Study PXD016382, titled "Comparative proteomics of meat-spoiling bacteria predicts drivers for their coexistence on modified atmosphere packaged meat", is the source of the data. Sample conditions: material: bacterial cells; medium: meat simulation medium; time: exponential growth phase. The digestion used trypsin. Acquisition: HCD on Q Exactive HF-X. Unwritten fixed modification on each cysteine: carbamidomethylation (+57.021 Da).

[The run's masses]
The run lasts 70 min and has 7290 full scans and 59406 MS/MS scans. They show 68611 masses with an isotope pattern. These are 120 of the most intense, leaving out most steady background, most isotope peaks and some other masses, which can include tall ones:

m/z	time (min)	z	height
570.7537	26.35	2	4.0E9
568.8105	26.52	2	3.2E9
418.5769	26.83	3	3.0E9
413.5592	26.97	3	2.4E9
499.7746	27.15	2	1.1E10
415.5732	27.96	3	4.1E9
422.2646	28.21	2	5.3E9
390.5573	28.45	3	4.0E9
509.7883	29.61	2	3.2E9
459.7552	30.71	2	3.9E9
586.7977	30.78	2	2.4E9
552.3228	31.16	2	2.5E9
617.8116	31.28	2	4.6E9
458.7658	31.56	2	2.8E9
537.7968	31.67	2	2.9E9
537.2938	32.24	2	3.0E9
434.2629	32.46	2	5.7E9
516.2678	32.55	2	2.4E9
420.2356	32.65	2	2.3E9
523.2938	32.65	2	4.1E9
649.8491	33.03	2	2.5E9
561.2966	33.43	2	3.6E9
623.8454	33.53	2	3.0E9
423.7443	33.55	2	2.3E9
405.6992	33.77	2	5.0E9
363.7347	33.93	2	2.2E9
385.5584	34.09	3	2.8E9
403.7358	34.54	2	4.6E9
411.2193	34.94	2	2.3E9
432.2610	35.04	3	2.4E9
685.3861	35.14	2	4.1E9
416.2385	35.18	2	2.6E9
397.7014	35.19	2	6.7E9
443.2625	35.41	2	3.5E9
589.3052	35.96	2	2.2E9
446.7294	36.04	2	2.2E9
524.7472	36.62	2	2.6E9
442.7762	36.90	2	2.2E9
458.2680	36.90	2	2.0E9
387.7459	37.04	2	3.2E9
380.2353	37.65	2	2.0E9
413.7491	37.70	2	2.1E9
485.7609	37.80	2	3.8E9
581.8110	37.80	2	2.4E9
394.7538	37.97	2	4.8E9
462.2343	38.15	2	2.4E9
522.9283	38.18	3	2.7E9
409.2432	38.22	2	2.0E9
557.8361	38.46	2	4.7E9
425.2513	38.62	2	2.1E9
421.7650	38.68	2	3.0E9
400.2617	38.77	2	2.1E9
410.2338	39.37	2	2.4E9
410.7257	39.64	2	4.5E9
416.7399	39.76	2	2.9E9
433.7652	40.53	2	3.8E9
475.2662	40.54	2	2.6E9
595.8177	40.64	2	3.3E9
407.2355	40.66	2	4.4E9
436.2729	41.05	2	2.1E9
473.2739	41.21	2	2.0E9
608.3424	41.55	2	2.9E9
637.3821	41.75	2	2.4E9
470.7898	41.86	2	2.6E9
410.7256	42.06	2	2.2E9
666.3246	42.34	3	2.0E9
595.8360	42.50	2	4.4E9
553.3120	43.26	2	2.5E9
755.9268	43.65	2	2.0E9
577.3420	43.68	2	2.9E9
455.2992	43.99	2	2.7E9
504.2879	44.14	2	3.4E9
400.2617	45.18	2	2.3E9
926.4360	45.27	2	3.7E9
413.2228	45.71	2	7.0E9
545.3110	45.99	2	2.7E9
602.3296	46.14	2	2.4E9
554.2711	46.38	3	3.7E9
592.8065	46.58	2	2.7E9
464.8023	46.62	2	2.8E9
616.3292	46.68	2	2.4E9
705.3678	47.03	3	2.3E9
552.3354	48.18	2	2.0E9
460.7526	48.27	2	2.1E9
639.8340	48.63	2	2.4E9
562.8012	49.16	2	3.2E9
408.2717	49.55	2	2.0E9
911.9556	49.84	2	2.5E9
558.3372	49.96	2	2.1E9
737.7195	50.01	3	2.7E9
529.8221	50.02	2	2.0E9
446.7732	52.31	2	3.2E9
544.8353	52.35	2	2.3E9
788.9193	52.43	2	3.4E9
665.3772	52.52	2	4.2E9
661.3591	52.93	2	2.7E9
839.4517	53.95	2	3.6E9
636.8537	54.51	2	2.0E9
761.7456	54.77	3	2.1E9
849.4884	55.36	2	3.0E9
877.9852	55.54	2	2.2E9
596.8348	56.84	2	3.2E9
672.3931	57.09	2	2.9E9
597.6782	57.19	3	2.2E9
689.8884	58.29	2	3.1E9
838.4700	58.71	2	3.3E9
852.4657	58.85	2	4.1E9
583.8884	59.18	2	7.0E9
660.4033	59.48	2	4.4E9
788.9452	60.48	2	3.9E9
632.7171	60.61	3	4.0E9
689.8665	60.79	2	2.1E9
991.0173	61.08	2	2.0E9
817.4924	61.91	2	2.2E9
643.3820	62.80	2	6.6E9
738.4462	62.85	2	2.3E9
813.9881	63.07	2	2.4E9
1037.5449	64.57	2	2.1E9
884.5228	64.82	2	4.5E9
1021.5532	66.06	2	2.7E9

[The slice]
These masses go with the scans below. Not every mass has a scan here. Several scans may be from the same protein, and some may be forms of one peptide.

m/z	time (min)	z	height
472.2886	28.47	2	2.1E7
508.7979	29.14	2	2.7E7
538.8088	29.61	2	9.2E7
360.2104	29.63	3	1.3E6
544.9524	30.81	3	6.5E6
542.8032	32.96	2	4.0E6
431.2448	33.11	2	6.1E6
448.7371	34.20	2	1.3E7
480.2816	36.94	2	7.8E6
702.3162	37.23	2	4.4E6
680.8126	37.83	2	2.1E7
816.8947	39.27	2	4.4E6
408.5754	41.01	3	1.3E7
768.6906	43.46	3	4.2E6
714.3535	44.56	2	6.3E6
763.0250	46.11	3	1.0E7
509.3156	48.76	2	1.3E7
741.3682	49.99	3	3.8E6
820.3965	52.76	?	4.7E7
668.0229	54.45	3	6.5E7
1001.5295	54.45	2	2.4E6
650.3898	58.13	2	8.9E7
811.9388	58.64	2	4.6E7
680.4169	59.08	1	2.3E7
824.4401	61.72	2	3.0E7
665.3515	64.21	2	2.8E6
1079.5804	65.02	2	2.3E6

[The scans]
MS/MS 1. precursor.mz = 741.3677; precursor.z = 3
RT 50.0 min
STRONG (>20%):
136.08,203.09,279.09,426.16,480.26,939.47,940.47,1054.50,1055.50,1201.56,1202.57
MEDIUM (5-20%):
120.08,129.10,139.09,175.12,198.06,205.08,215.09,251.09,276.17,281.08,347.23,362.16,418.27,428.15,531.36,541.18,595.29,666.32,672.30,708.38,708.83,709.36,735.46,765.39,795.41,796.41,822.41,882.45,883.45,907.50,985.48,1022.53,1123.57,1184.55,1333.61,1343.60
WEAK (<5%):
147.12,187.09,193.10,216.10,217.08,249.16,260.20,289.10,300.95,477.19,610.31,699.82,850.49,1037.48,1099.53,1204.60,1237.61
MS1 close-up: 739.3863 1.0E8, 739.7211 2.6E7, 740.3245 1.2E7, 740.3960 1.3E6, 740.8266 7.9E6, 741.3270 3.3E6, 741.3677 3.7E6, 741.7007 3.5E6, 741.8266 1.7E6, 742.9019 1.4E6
Proposed sequence: KTDTGYVGYNTDGDGFIASLK (prob. 99%)
Peak assignments: imm F = 120.08, y1-H2O = 129.10, imm Y = 136.08, y1 = 147.12, y2 = 260.20, y3 = 347.23, y4 = 418.27, y5 = 531.36, y12-H2O^2 = 610.31, b6 = 666.32, y7 = 735.46, b7 = 765.39, b8 = 822.41, y9 = 907.50, y18^2 = 939.47, b9 = 985.48, y10 = 1022.53, b10 = 1099.53, y11 = 1123.57, y12 = 1237.61
Likely co-fragmented peptide: M(ox)MFDGSSIDGFTR (2+), giving y1 = 175.12, y2 = 276.17, b2 = 279.09, b3 = 426.16, y4 = 480.26, b4 = 541.18, y5 = 595.29, y6 = 708.38, y7 = 795.41, y8 = 882.45, y10 = 1054.50, y11 = 1201.56

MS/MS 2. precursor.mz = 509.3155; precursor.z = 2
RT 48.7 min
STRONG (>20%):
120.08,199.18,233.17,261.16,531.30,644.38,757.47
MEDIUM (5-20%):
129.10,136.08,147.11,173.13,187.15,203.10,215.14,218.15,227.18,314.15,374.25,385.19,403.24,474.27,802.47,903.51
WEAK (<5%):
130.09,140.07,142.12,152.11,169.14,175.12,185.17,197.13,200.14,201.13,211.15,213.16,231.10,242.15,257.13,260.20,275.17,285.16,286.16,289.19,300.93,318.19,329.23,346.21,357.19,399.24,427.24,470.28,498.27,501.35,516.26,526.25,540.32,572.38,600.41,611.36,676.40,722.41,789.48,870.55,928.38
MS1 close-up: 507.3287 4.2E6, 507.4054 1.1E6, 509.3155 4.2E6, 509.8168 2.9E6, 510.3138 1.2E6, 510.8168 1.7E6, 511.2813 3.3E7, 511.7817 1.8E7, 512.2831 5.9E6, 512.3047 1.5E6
Proposed sequence: FLIIGAGGAAK (prob. 99%)
Peak assignments: imm F = 120.08, y1-H2O = 129.10, y1-NH3 = 130.09, y1 = 147.11, int. LI-CO = 199.18, y2-H2O = 200.14, y2-NH3 = 201.13, y2 = 218.15, int. LI = 227.18, a2 = 233.17, int. IGA = 242.15, int. AGGA = 257.13, b2 = 261.16, y3 = 289.19, y4 = 346.21, b3 = 374.25, y5 = 403.24, y6 = 474.27, y7 = 531.30, y8 = 644.38, y9 = 757.47, y10 = 870.55

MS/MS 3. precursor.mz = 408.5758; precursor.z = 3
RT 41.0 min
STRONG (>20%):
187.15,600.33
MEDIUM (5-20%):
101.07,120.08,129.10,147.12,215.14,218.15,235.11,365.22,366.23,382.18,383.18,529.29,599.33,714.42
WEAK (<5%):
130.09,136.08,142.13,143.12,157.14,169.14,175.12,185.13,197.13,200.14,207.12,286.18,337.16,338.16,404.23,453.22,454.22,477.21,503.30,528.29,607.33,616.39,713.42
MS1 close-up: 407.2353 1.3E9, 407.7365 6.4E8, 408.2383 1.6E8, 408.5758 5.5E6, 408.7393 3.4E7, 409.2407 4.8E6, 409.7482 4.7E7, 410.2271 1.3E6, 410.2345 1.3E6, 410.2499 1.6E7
Proposed sequence: QHDLLLVTQR via the M+1 peak (prob. 70%)
Peak assignments: a1 = 101.07, y1 = 175.12, y3 = 404.23, b4-NH3 = 477.21, y4 = 503.30, b5 = 607.33, y5 = 616.39

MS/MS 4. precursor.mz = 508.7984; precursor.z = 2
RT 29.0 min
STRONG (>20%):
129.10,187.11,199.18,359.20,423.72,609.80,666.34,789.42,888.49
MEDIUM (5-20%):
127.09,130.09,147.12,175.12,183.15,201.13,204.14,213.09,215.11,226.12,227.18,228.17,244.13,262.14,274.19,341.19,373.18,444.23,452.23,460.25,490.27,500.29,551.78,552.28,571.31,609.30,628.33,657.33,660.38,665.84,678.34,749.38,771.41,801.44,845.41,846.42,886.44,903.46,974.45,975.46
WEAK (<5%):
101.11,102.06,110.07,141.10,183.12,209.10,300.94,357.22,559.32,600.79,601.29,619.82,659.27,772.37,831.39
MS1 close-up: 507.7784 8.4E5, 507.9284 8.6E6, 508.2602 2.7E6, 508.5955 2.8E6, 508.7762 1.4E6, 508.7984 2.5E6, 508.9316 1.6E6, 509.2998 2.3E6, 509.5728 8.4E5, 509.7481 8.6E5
Proposed sequence: KVEGISEVR (prob. 99%)
Peak assignments: a1 = 101.11, imm E = 102.06, y1 = 175.12, b2 = 228.17, y2 = 274.19, b3 = 357.22, y4 = 490.27, prec-NH3^2 = 500.29, y6 = 660.38, y7-H2O = 771.41, y7 = 789.42, y8 = 888.49

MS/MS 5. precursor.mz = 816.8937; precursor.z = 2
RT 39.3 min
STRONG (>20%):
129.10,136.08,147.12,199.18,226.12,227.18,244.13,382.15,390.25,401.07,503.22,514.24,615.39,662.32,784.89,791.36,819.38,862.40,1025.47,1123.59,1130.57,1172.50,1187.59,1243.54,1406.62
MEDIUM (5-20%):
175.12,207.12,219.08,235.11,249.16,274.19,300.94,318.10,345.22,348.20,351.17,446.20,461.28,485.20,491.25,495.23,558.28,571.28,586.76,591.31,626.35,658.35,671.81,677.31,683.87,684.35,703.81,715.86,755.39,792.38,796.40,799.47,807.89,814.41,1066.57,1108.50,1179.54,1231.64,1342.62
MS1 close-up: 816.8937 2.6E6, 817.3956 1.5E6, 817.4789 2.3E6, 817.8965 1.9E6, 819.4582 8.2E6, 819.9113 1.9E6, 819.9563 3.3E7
Proposed sequence: ILYAM(ox)YAEGNTNEK (prob. 99%)
Peak assignments: y1-H2O = 129.10, imm Y = 136.08, y1 = 147.12, a2 = 199.18, b2 = 227.18, int. LYA = 348.20, int. YAM(ox) = 382.15, b3 = 390.25, b4 = 461.28, y4 = 491.25, int. LYAM(ox) = 495.23, y10^2 = 586.76, y6 = 662.32, y12-CH4SO^2 = 671.81, y12^2 = 703.81, prec-CH4SO^2 = 784.89, y7 = 791.36, prec-H2O^2 = 807.89, y8 = 862.40, y9 = 1025.47, y10-CH4SO = 1108.50, y10 = 1172.50, y11-CH4SO = 1179.54, y11 = 1243.54, y12-CH4SO = 1342.62, y12 = 1406.62

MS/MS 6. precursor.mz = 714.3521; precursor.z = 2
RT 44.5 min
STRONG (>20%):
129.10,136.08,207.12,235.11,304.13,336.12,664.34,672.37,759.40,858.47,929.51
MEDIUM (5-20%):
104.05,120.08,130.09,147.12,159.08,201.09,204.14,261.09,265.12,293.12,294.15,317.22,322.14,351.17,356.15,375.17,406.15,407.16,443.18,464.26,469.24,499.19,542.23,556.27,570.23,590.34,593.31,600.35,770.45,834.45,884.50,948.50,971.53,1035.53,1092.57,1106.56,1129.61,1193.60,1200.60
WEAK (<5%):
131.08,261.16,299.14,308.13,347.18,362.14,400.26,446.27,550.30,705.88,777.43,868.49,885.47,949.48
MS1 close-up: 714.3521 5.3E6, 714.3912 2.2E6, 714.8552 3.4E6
Proposed sequence: SFSASNGIAELGM(ox)K (prob. 90%)
Peak assignments: imm M = 104.05, imm F = 120.08, y1-H2O = 129.10, y1-NH3 = 130.09, int. SA-CO = 131.08, y1 = 147.12, int. SA = 159.08, int. AE = 201.09, a2 = 207.12, b2 = 235.11, y2 = 294.15, b3-H2O = 304.13, b3 = 322.14, y3 = 351.17, b4-H2O = 375.17, y4-CH4SO = 400.26, y4 = 464.26, y5 = 593.31, y6-CH4SO = 600.35, y6 = 664.34, y8-CH4SO = 770.45, y7 = 777.43, y8 = 834.45, y9-CH4SO = 884.50, y9 = 948.50, y10-CH4SO = 971.53, y10 = 1035.53, y11 = 1106.56, y12-CH4SO = 1129.61, y12 = 1193.60

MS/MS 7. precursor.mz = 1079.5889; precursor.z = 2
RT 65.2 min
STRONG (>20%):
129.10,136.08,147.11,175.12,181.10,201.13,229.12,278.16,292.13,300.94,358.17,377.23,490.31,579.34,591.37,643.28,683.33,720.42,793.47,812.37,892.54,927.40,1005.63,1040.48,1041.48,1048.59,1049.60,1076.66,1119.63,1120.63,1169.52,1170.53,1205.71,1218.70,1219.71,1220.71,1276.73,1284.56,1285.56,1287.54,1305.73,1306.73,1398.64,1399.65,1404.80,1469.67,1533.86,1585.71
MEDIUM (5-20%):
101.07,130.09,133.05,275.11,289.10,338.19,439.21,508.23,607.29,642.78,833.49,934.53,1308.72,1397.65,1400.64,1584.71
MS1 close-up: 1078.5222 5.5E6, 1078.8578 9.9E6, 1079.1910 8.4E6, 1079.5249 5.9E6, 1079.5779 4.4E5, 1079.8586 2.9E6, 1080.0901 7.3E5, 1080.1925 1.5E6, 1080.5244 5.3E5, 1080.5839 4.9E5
Proposed sequence: YQFSVEQAEAIVTLQLYR (prob. 90%)
Peak assignments: imm Q = 101.07, imm Y = 136.08, y1 = 175.12, b2-NH3 = 275.11, b2 = 292.13, y2 = 338.19, b3 = 439.21, b4-H2O = 508.23, y4 = 579.34, b5-H2O = 607.29, y6 = 793.47, y7 = 892.54, y8 = 1005.63, y9 = 1076.66, y10 = 1205.71, y11 = 1276.73, y12 = 1404.80, y13 = 1533.86
Likely co-fragmented peptide: YREAYEDLEDIADGCQSVANTLETIVMK (3+), giving y1 = 147.11, y2 = 278.16, y3 = 377.23, y4 = 490.31, y5 = 591.37, b5 = 683.33, b6 = 812.37, y7 = 833.49, b7 = 927.40, b8 = 1040.48, y9 = 1048.59, y10 = 1119.63, b9 = 1169.52, y11 = 1218.70, b10 = 1284.56, y12 = 1305.73, b11 = 1397.65

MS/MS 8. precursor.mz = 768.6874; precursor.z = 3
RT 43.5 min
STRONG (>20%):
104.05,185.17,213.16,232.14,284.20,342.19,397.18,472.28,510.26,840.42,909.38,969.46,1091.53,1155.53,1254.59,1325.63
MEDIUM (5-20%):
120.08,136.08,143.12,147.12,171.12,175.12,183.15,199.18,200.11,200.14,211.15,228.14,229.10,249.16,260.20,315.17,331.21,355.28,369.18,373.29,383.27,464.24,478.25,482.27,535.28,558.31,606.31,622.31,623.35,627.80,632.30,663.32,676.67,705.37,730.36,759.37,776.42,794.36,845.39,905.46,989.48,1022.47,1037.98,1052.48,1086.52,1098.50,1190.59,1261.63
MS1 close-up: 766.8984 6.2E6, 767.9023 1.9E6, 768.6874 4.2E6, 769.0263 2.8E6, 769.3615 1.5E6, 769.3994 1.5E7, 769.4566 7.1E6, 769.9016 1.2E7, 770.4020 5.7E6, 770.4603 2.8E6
Proposed sequence: MPLIEMHGNNGSIDGDSAAAM(ox)R via the M+1 peak (prob. 55%); MPLIEMHGNN(deam)GSIDGDSAAAM(ox)R (prob. 30%)
The extra dalton could be deamidation or an isotope peak.
Peak assignments (best match): imm M = 104.05, y1 = 175.12, b2 = 229.10, b3 = 342.19, y4 = 464.24, y5 = 535.28, y6 = 622.31, b12-H2O^2 = 632.30, y8-CH4SO = 730.36, y8 = 794.36, y9-CH4SO = 845.39, y9 = 909.38, y10 = 1022.47, y20^2 = 1037.98, y21^2 = 1086.52

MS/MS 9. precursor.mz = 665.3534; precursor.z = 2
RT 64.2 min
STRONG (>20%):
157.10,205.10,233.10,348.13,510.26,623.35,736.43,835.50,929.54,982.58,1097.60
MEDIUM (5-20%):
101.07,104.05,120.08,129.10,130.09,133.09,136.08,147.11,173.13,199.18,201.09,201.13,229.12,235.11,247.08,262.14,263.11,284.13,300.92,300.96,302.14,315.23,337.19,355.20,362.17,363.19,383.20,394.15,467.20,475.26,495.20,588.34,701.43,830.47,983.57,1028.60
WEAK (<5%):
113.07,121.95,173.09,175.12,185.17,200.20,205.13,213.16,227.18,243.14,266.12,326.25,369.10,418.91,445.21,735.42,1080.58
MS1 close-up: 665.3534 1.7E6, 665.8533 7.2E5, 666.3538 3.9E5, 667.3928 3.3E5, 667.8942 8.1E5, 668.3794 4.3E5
Proposed sequence: TMDFVLLFTDK (prob. 99%)
Peak assignments: imm M = 104.05, imm F = 120.08, y1-H2O = 129.10, y1-NH3 = 130.09, y1 = 147.11, int. VL-CO = 185.17, int. LL-CO = 199.18, a2 = 205.10, int. VL = 213.16, int. LL = 227.18, b2 = 233.10, int. DF-CO = 235.11, int. MD = 247.08, y2 = 262.14, int. DF = 263.11, int. VLL = 326.25, b3 = 348.13, int. DFV = 362.17, y3 = 363.19, int. MDF = 394.15, a4 = 467.20, int. DFVL = 475.26, b4 = 495.20, y4 = 510.26, y5 = 623.35, y6 = 736.43, y7 = 835.50, y8 = 982.58, y9-NH3 = 1080.58, y9 = 1097.60

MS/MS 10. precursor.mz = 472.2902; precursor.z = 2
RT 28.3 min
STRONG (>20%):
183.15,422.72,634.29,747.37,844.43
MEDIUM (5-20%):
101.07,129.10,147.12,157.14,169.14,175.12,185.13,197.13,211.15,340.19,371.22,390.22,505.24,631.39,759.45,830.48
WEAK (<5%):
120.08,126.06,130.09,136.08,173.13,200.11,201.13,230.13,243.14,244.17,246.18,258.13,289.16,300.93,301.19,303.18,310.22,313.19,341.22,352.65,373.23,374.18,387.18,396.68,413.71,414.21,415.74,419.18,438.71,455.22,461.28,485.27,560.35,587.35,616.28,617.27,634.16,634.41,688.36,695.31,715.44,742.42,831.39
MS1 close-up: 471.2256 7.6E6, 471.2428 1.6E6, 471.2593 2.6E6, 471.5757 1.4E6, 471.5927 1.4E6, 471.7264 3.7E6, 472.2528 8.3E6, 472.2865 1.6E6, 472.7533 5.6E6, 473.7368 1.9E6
Proposed sequence: LAQAVNTVK (prob. 99%)
Peak assignments: imm Q = 101.07, y1-H2O = 129.10, y1-NH3 = 130.09, y1 = 147.12, a2 = 157.14, b2 = 185.13, y2 = 246.18, b3 = 313.19, y7-H2O^2 = 371.22, y8^2 = 415.74, y4 = 461.28, y5 = 560.35, y6 = 631.39, y7-NH3 = 742.42, y7 = 759.45, y8 = 830.48
Likely co-fragmented peptide: VPLEDTNR (2+), giving y1 = 175.12, b2 = 197.13, y2 = 289.16, b3 = 310.22, y3 = 390.22, y4 = 505.24, y5 = 634.29, y6 = 747.37, y7 = 844.43

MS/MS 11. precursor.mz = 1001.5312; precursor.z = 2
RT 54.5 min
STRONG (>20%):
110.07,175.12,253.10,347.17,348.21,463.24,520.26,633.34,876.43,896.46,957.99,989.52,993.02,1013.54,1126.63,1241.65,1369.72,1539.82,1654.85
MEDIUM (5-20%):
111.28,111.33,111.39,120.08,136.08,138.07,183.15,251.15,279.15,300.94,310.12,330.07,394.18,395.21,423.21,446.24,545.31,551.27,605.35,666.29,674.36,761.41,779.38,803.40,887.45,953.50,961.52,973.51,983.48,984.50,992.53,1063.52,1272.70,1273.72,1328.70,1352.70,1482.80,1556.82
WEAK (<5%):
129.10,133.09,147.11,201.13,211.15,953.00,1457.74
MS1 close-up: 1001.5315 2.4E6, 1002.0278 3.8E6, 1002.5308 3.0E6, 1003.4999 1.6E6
Proposed sequence: PIHDGIQDLPLEEVVGDR (prob. 99%)
Peak assignments: imm H = 110.07, y1 = 175.12, a2 = 183.15, b2 = 211.15, int. IH = 251.15, int. HD = 253.10, int. HDG = 310.12, y3 = 347.17, b3 = 348.21, int. IHDG = 423.21, y4 = 446.24, b4 = 463.24, b5 = 520.26, y5 = 545.31, a6 = 605.35, b6 = 633.34, y6 = 674.36, b7 = 761.41, y7 = 803.40, b8 = 876.43, y16-H2O^2 = 887.45, y16^2 = 896.46, y17^2 = 953.00, y17^2 13C = 953.50, a9 = 961.52, b9 = 989.52, prec-H2O^2 = 992.53, prec-NH3^2 = 993.02, y9 = 1013.54, y10 = 1126.63, y11 = 1241.65, b12 = 1328.70, y12-NH3 = 1352.70, y12 = 1369.72, b13 = 1457.74, y13 = 1482.80, y14 = 1539.82, b14 = 1556.82, y15 = 1654.85

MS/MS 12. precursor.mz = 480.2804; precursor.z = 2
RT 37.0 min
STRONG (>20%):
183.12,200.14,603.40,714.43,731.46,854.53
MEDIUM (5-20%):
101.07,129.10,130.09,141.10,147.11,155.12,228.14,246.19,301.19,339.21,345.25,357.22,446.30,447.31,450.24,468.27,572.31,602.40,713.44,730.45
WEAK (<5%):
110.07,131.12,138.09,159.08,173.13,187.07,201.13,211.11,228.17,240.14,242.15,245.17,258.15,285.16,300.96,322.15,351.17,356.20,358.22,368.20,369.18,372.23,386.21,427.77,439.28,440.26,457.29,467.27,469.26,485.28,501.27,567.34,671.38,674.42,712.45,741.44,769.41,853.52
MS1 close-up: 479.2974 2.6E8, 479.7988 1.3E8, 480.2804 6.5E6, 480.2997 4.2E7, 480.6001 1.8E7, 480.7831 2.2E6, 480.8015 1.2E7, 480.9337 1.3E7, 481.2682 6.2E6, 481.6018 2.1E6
Proposed sequence: GEVTVVEVK (prob. 50%)
Peak assignments: y1-NH3 = 130.09, y1 = 147.11, a2 = 159.08, b2 = 187.07, y2 = 246.19, a3 = 258.15, b4-H2O = 369.18, y6 = 674.42

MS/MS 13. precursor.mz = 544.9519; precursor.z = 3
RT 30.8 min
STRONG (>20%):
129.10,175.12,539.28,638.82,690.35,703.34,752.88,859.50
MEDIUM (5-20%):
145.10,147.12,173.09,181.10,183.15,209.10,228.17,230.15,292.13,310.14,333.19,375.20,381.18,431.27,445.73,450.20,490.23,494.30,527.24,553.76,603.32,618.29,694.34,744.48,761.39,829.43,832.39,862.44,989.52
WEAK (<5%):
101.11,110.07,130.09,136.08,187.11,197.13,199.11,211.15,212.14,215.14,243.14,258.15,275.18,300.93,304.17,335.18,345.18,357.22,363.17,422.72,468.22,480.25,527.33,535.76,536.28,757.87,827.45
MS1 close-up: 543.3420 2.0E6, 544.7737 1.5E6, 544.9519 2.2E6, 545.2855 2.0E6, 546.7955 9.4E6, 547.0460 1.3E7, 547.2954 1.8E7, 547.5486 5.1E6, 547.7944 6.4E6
Against scan 4, the neutral mass is about 616.25 Da heavier. Recurring here: scan 4's b2, b3 and y1.
Proposed sequence: KVEGISEVRDETDR (prob. 90%)
Peak assignments: a1 = 101.11, y1 = 175.12, b4-NH3^2 = 199.11, b2-NH3 = 211.15, b2 = 228.17, int. GIS = 258.15, b3 = 357.22, y7^2 = 445.73, b5 = 527.33, prec-NH3^3 = 539.28, y9^2 = 553.76, y11^2 = 638.82, y12-H2O^2 = 694.34, y12^2 = 703.34, y13^2 = 752.88

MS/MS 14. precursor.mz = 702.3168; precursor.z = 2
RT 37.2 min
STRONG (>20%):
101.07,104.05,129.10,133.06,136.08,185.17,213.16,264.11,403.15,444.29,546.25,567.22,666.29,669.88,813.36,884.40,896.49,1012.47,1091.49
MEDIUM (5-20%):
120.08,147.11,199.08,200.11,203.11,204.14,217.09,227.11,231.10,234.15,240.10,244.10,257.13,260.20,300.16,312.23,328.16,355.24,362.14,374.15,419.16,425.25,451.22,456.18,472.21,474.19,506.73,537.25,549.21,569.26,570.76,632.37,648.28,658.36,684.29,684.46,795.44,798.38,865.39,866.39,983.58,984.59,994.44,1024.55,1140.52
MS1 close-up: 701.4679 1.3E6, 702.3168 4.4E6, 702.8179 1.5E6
Proposed sequence: ENDHAVFAQQMN (prob. 99%)
Peak assignments: imm Q = 101.07, imm M = 104.05, imm F = 120.08, y1 = 133.06, b2 = 244.10, y2 = 264.11, int. AQQ = 328.16, b9^2 = 506.73, b5-H2O = 549.21, b5 = 567.22, b10^2 = 570.76, b6-H2O = 648.28, b6 = 666.29, b7 = 813.36, b8-H2O = 866.39, b8 = 884.40, b9-H2O = 994.44, b9 = 1012.47, b10 = 1140.52

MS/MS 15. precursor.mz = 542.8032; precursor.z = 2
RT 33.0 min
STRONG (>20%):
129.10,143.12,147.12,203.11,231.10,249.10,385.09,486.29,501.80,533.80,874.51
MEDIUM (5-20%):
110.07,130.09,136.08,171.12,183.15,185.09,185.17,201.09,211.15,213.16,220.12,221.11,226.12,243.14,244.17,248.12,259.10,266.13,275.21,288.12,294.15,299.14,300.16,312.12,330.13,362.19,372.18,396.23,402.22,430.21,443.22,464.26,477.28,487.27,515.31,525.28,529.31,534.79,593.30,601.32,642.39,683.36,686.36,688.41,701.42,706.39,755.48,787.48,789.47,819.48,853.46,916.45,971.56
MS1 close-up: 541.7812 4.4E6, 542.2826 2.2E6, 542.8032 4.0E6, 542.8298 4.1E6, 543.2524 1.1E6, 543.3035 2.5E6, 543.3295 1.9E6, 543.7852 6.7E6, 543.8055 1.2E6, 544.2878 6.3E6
Proposed sequence: QHIIEGLM(ox)K (prob. 99%)
Peak assignments: imm H = 110.07, y1-H2O = 129.10, y1-NH3 = 130.09, y1 = 147.12, b2-H2O = 248.12, b2-NH3 = 249.10, b2 = 266.13, y2 = 294.15, int. IEG = 300.16, b3-NH3 = 362.19, b7^2 = 396.23, y4 = 464.26, y5-CH4SO = 529.31, prec-H2O^2 = 533.80, y5 = 593.30, y6-CH4SO = 642.39, y6 = 706.39, y7-CH4SO = 755.48, y7 = 819.48

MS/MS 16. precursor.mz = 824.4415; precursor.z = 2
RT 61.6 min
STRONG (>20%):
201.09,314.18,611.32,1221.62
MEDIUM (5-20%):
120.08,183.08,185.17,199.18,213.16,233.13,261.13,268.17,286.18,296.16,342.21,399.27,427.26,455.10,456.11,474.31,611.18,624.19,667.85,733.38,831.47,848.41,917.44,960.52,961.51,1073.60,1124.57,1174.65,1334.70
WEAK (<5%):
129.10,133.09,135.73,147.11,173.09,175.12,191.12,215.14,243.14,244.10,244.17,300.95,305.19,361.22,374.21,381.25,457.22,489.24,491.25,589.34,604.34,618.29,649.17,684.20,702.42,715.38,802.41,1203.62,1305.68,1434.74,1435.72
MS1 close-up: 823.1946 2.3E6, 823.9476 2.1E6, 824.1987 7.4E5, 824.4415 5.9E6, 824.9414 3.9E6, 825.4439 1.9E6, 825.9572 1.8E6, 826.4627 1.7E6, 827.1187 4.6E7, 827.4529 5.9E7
Proposed sequence: EAIIPYLDELADSAK (prob. 99%)
Peak assignments: y1-H2O = 129.10, y1 = 147.11, a2 = 173.09, b2-H2O = 183.08, b2 = 201.09, int. EL-CO = 215.14, int. PY-CO = 233.13, int. EL = 243.14, int. PY = 261.13, a3 = 286.18, b3-H2O = 296.16, y3 = 305.19, b3 = 314.18, int. IPY = 374.21, a4 = 399.27, b4 = 427.26, int. PYLD = 489.24, y5 = 491.25, y6 = 604.34, y11^2 = 611.32, int. PYLDE = 618.29, y12^2 = 667.85, y7 = 733.38, y8 = 848.41, y9 = 961.51, y10 = 1124.57, y11-H2O = 1203.62, y11 = 1221.62, y12 = 1334.70
Likely co-fragmented peptide: VLEMTIEELDLSVR (2+), giving y1 = 175.12, b2 = 213.16, b3 = 342.21, y3 = 361.22, y4 = 474.31, y5 = 589.34, y6 = 702.42, y7 = 831.47, y8 = 960.52, y9 = 1073.60, y10 = 1174.65, y11 = 1305.68, y12 = 1434.74

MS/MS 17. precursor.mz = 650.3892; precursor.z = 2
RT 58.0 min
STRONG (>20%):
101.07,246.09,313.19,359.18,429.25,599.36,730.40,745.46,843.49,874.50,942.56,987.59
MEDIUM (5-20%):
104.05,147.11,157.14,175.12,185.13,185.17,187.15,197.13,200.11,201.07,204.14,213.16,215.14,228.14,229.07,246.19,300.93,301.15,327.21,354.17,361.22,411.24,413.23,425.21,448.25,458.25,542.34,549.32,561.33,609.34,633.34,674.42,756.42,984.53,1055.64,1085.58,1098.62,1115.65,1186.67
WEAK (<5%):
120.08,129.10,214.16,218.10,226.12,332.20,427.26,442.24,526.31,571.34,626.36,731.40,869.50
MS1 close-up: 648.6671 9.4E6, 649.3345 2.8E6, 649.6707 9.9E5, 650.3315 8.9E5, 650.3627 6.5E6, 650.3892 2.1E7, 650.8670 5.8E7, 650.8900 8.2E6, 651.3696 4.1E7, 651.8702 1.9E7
Proposed sequence: IAQLEAILSDVK (prob. 99%)
Peak assignments: imm Q = 101.07, y1-H2O = 129.10, y1 = 147.11, a2 = 157.14, b2 = 185.13, y2 = 246.19, b3 = 313.19, y3 = 361.22, int. LEAI = 427.26, int. AQLE = 442.24, y4 = 448.25, y10-H2O^2 = 549.32, y5 = 561.33, b6 = 626.36, y6 = 674.42, y7 = 745.46, y8 = 874.50, y9 = 987.59, y10-NH3 = 1098.62, y10 = 1115.65

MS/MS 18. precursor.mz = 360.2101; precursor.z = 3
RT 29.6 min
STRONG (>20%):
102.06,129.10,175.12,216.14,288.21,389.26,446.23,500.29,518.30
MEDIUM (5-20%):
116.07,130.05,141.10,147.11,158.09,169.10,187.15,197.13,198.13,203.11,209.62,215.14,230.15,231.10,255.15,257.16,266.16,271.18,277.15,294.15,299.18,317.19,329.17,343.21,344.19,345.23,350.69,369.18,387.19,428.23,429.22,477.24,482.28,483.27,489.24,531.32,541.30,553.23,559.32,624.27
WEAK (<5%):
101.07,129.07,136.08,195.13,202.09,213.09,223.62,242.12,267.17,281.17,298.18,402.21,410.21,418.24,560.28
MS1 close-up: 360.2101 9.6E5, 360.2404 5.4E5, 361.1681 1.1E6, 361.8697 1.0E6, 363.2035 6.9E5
Proposed sequence: SKTEIETIR via the M+2 peak (prob. 99%)
Peak assignments: imm E = 102.06, y1-NH3 = 158.09, y1 = 175.12, int. TI-CO = 187.15, y3^2 = 195.13, int. TI-H2O = 197.13, b2-H2O = 198.13, int. TE-CO = 203.11, int. TE-H2O = 213.09, int. TI = 215.14, b2 = 216.14, b4^2 = 223.62, int. KT = 230.15, int. TE = 231.10, y2-NH3 = 271.18, y2 = 288.21, b3-H2O = 299.18, b3 = 317.19, int. TEI = 344.19, y3 = 389.26, a4 = 418.24, b4 = 446.23, y4-H2O = 500.29, y4 = 518.30, a5 = 531.32, b5-H2O = 541.30, b5 = 559.32

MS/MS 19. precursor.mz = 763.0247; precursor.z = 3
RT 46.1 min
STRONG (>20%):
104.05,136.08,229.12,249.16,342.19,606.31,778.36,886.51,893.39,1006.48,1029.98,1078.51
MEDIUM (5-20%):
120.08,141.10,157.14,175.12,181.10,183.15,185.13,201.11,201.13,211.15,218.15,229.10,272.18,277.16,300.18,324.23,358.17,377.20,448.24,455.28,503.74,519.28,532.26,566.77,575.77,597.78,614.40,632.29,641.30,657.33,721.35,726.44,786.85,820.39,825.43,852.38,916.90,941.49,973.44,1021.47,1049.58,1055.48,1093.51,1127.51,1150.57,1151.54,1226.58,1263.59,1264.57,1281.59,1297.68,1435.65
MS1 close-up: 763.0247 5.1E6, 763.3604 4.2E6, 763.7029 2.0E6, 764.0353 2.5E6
Proposed sequence: MPLIEMHGNNGSIDGDSAAAMR (prob. 99%)
Peak assignments: imm M = 104.05, y1 = 175.12, int. PL-CO = 183.15, a2 = 201.11, int. SI = 201.13, int. PL = 211.15, b2 = 229.10, int. PLI = 324.23, b3 = 342.19, y3 = 377.20, y4 = 448.24, b4 = 455.28, y10^2 = 503.74, y5 = 519.28, y12^2 = 575.77, b11^2 = 597.78, y6 = 606.31, b12-H2O^2 = 632.29, b12^2 = 641.30, y7 = 721.35, y8 = 778.36, y16^2 = 786.85, y17^2 = 852.38, y9 = 893.39, y18^2 = 916.90, y19^2 = 973.44, y10 = 1006.48, y20-NH3^2 = 1021.47, y20^2 = 1029.98, y21^2 = 1078.51, y11 = 1093.51, b12-H2O = 1263.59, y13 = 1264.57, b12 = 1281.59, y15 = 1435.65

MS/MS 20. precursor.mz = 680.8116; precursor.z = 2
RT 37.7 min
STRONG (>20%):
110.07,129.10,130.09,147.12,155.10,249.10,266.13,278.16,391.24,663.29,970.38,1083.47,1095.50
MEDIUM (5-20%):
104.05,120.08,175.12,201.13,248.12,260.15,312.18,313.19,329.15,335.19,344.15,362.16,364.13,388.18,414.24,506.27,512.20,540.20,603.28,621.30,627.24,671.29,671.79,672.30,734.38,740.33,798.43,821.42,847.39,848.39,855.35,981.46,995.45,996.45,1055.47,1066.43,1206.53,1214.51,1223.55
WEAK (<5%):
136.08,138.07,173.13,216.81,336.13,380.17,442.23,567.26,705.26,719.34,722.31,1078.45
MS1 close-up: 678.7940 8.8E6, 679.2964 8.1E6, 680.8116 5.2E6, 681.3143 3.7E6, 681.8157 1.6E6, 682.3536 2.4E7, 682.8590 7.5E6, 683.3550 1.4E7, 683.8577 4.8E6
Proposed sequence: HQNCSIDDIMK (prob. 99%)
Peak assignments: imm M = 104.05, imm H = 110.07, y1-H2O = 129.10, y1-NH3 = 130.09, y1 = 147.12, int. SI-CO = 173.13, int. SI = 201.13, b2-H2O = 248.12, b2-NH3 = 249.10, y2-H2O = 260.15, b2 = 266.13, y2 = 278.16, int. IDD = 344.15, b3-H2O = 362.16, b3 = 380.17, y3 = 391.24, y4 = 506.27, b4 = 540.20, y10-H2O^2 = 603.28, y5 = 621.30, b5 = 627.24, prec-NH3^2 = 672.30, b6-H2O = 722.31, y6 = 734.38, b6 = 740.33, y7 = 821.42, b7 = 855.35, b8 = 970.38, y8 = 981.46, a9 = 1055.47, b9-NH3 = 1066.43, b9 = 1083.47, y9 = 1095.50, y10-NH3 = 1206.53, b10 = 1214.51, y10 = 1223.55

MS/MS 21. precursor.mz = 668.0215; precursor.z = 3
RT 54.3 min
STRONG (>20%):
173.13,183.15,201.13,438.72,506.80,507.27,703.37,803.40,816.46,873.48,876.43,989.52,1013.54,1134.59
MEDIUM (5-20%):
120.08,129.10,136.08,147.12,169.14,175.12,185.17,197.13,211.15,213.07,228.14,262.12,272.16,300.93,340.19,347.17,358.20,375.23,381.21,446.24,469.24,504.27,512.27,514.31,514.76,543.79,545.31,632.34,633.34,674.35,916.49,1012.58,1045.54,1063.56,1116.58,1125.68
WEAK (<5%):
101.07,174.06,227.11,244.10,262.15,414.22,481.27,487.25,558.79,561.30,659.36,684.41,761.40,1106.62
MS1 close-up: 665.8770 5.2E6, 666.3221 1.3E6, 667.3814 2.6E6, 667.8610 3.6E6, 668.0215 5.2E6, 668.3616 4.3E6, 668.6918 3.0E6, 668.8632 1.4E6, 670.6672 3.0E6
The same neutral mass as scan 11, at another charge and at about the same time. Recurring here: that scan's b9, y1, y3, y4, y5, y6, y7 and y9.
Proposed sequence: PIHDGIQDLPLEEVVGDR (prob. 99%)
Peak assignments: imm Q = 101.07, y1 = 175.12, a2 = 183.15, b2 = 211.15, int. PLE = 340.19, y3 = 347.17, b7^2 = 381.21, b8^2 = 438.72, y4 = 446.24, int. PLEE = 469.24, y9^2 = 507.27, b10^2 = 543.79, y5 = 545.31, b6 = 633.34, y6 = 674.35, b7 = 761.40, y7 = 803.40, b8 = 876.43, y8 = 916.49, b9 = 989.52, y9 = 1013.54

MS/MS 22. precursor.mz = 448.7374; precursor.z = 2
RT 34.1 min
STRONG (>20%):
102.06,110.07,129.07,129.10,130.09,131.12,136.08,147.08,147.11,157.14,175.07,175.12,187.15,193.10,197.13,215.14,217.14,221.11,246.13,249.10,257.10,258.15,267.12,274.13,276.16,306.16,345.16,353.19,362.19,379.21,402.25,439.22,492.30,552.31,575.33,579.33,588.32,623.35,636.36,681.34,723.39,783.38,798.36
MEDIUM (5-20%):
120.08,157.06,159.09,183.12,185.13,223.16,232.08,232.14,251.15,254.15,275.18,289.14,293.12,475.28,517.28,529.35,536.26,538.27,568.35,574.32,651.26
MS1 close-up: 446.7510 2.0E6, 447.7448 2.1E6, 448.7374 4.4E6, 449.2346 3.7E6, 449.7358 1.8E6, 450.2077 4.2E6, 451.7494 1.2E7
Proposed sequence: LCAIYEK (prob. 99%)
Peak assignments: imm E = 102.06, y1-H2O = 129.10, y1-NH3 = 130.09, imm Y = 136.08, y1 = 147.11, a2 = 246.13, y2-H2O = 258.15, b2 = 274.13, y2 = 276.16, b3 = 345.16, y3 = 439.22, y4 = 552.31, y5 = 623.35, y6 = 783.38

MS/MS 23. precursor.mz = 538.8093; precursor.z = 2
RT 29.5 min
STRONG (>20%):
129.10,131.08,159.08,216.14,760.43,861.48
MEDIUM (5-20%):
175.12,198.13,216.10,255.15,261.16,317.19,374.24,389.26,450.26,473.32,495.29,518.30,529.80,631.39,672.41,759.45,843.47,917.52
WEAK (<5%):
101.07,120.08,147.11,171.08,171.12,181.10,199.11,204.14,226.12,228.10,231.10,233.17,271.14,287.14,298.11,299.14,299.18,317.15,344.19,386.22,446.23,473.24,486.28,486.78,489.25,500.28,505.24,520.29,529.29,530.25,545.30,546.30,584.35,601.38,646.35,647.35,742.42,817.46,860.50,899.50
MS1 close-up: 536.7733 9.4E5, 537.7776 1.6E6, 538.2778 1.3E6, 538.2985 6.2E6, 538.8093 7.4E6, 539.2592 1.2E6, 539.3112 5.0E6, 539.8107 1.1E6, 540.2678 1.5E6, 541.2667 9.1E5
Proposed sequence: SKTEIETIR (prob. 99%)
Peak assignments: y1 = 175.12, b2-H2O = 198.13, b2-NH3 = 199.11, b2 = 216.14, int. TE = 231.10, b3-H2O = 299.18, b3 = 317.19, int. TEI = 344.19, y3 = 389.26, b4 = 446.23, y8-H2O^2 = 486.28, y8-NH3^2 = 486.78, y8^2 = 495.29, y4 = 518.30, prec-H2O^2 = 529.80, y5 = 631.39, y6-H2O = 742.42, y6 = 760.43, y7-H2O = 843.47, y7 = 861.48

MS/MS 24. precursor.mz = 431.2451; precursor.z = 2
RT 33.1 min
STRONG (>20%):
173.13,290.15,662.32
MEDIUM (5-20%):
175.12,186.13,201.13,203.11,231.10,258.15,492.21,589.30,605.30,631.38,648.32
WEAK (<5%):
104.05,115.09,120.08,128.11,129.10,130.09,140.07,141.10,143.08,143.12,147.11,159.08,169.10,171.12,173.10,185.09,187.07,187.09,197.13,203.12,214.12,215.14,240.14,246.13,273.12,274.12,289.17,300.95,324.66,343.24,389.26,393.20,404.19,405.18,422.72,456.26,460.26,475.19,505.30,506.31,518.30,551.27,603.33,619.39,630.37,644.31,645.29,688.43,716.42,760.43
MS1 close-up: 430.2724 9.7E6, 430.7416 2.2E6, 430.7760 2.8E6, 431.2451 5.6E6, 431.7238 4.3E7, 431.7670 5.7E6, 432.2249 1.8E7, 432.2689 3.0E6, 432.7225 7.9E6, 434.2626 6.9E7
Compared with scan 23, the neutral mass is about 215.13 Da lighter. Shared peaks include scan 23's y1, y3, y4, y5 and y6. Shifted by that mass: that scan's b4 to 231.10 (b2 here).
Proposed sequence: TEIETIR (prob. 90%)
Peak assignments: y1 = 175.12, a2 = 203.11, b2 = 231.10, y3 = 389.26, y4 = 518.30, y5 = 631.38, y6 = 760.43
Likely co-fragmented peptide: SLGLSDDR (2+), giving b2 = 201.13, b3 = 258.15, y2 = 290.15, y3 = 405.18, y4 = 492.21, y5 = 605.30, y6 = 662.32

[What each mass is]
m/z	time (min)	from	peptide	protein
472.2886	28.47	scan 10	LAQAVNTVK	aroE
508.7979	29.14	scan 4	KVEGISEVR	parC
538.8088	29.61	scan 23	SKTEIETIR	parC
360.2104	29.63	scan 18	SKTEIETIR via the M+2 peak	parC
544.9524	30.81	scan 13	KVEGISEVRDETDR	parC
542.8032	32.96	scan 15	QHIIEGLM(ox)K	parC
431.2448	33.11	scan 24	TEIETIR	parC
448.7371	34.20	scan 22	LCAIYEK	Uncharacterized protein (A0A1D2LF27)
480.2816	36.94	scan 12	GEVTVVEVK (only a guess)	parC, if the peptide is right
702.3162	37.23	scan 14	ENDHAVFAQQMN	parC
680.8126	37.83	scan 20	HQNCSIDDIMK	parC
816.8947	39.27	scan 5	ILYAM(ox)YAEGNTNEK	parC
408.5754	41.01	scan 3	QHDLLLVTQR via the M+1 peak (uncertain)	parC, if the peptide is right
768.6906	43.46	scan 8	MPLIEMHGNNGSIDGDSAAAM(ox)R via the M+1 peak (uncertain)	parC
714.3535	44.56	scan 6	SFSASNGIAELGM(ox)K	parC
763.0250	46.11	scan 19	MPLIEMHGNNGSIDGDSAAAMR	parC
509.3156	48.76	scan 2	FLIIGAGGAAK	aroE
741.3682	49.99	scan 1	KTDTGYVGYNTDGDGFIASLK	aroE
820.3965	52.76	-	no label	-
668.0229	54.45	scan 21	PIHDGIQDLPLEEVVGDR	parC
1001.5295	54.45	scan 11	PIHDGIQDLPLEEVVGDR	parC
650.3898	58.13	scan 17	IAQLEAILSDVK	parC
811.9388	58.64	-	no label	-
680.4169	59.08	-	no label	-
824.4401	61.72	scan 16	EAIIPYLDELADSAK	aroE
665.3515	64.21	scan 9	TMDFVLLFTDK	parC
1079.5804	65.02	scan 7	YQFSVEQAEAIVTLQLYR	parC

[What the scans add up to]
- Scans 1, 2, 10 and 16: 4 peptides of Shikimate dehydrogenase (NADP(+)) (aroE, A0A1D2LAQ0). These scans cover residues 67-111 and 123-133 of its 273 residues.
- Scans 4, 5, 6, 7, 8, 9, 11, 13, 14, 15, 17, 18, 19, 20, 21, 23 and 24: 14 peptides of DNA topoisomerase 4 subunit A (parC, A0A1D2L5Y2). These scans cover residues 2-19, 47-60, 99-120, 199-209, 243-251, 283-296, 375-383, 412-429, 449-460 and 522-558 of its 809 residues. Scans 3 and 12 may belong here too.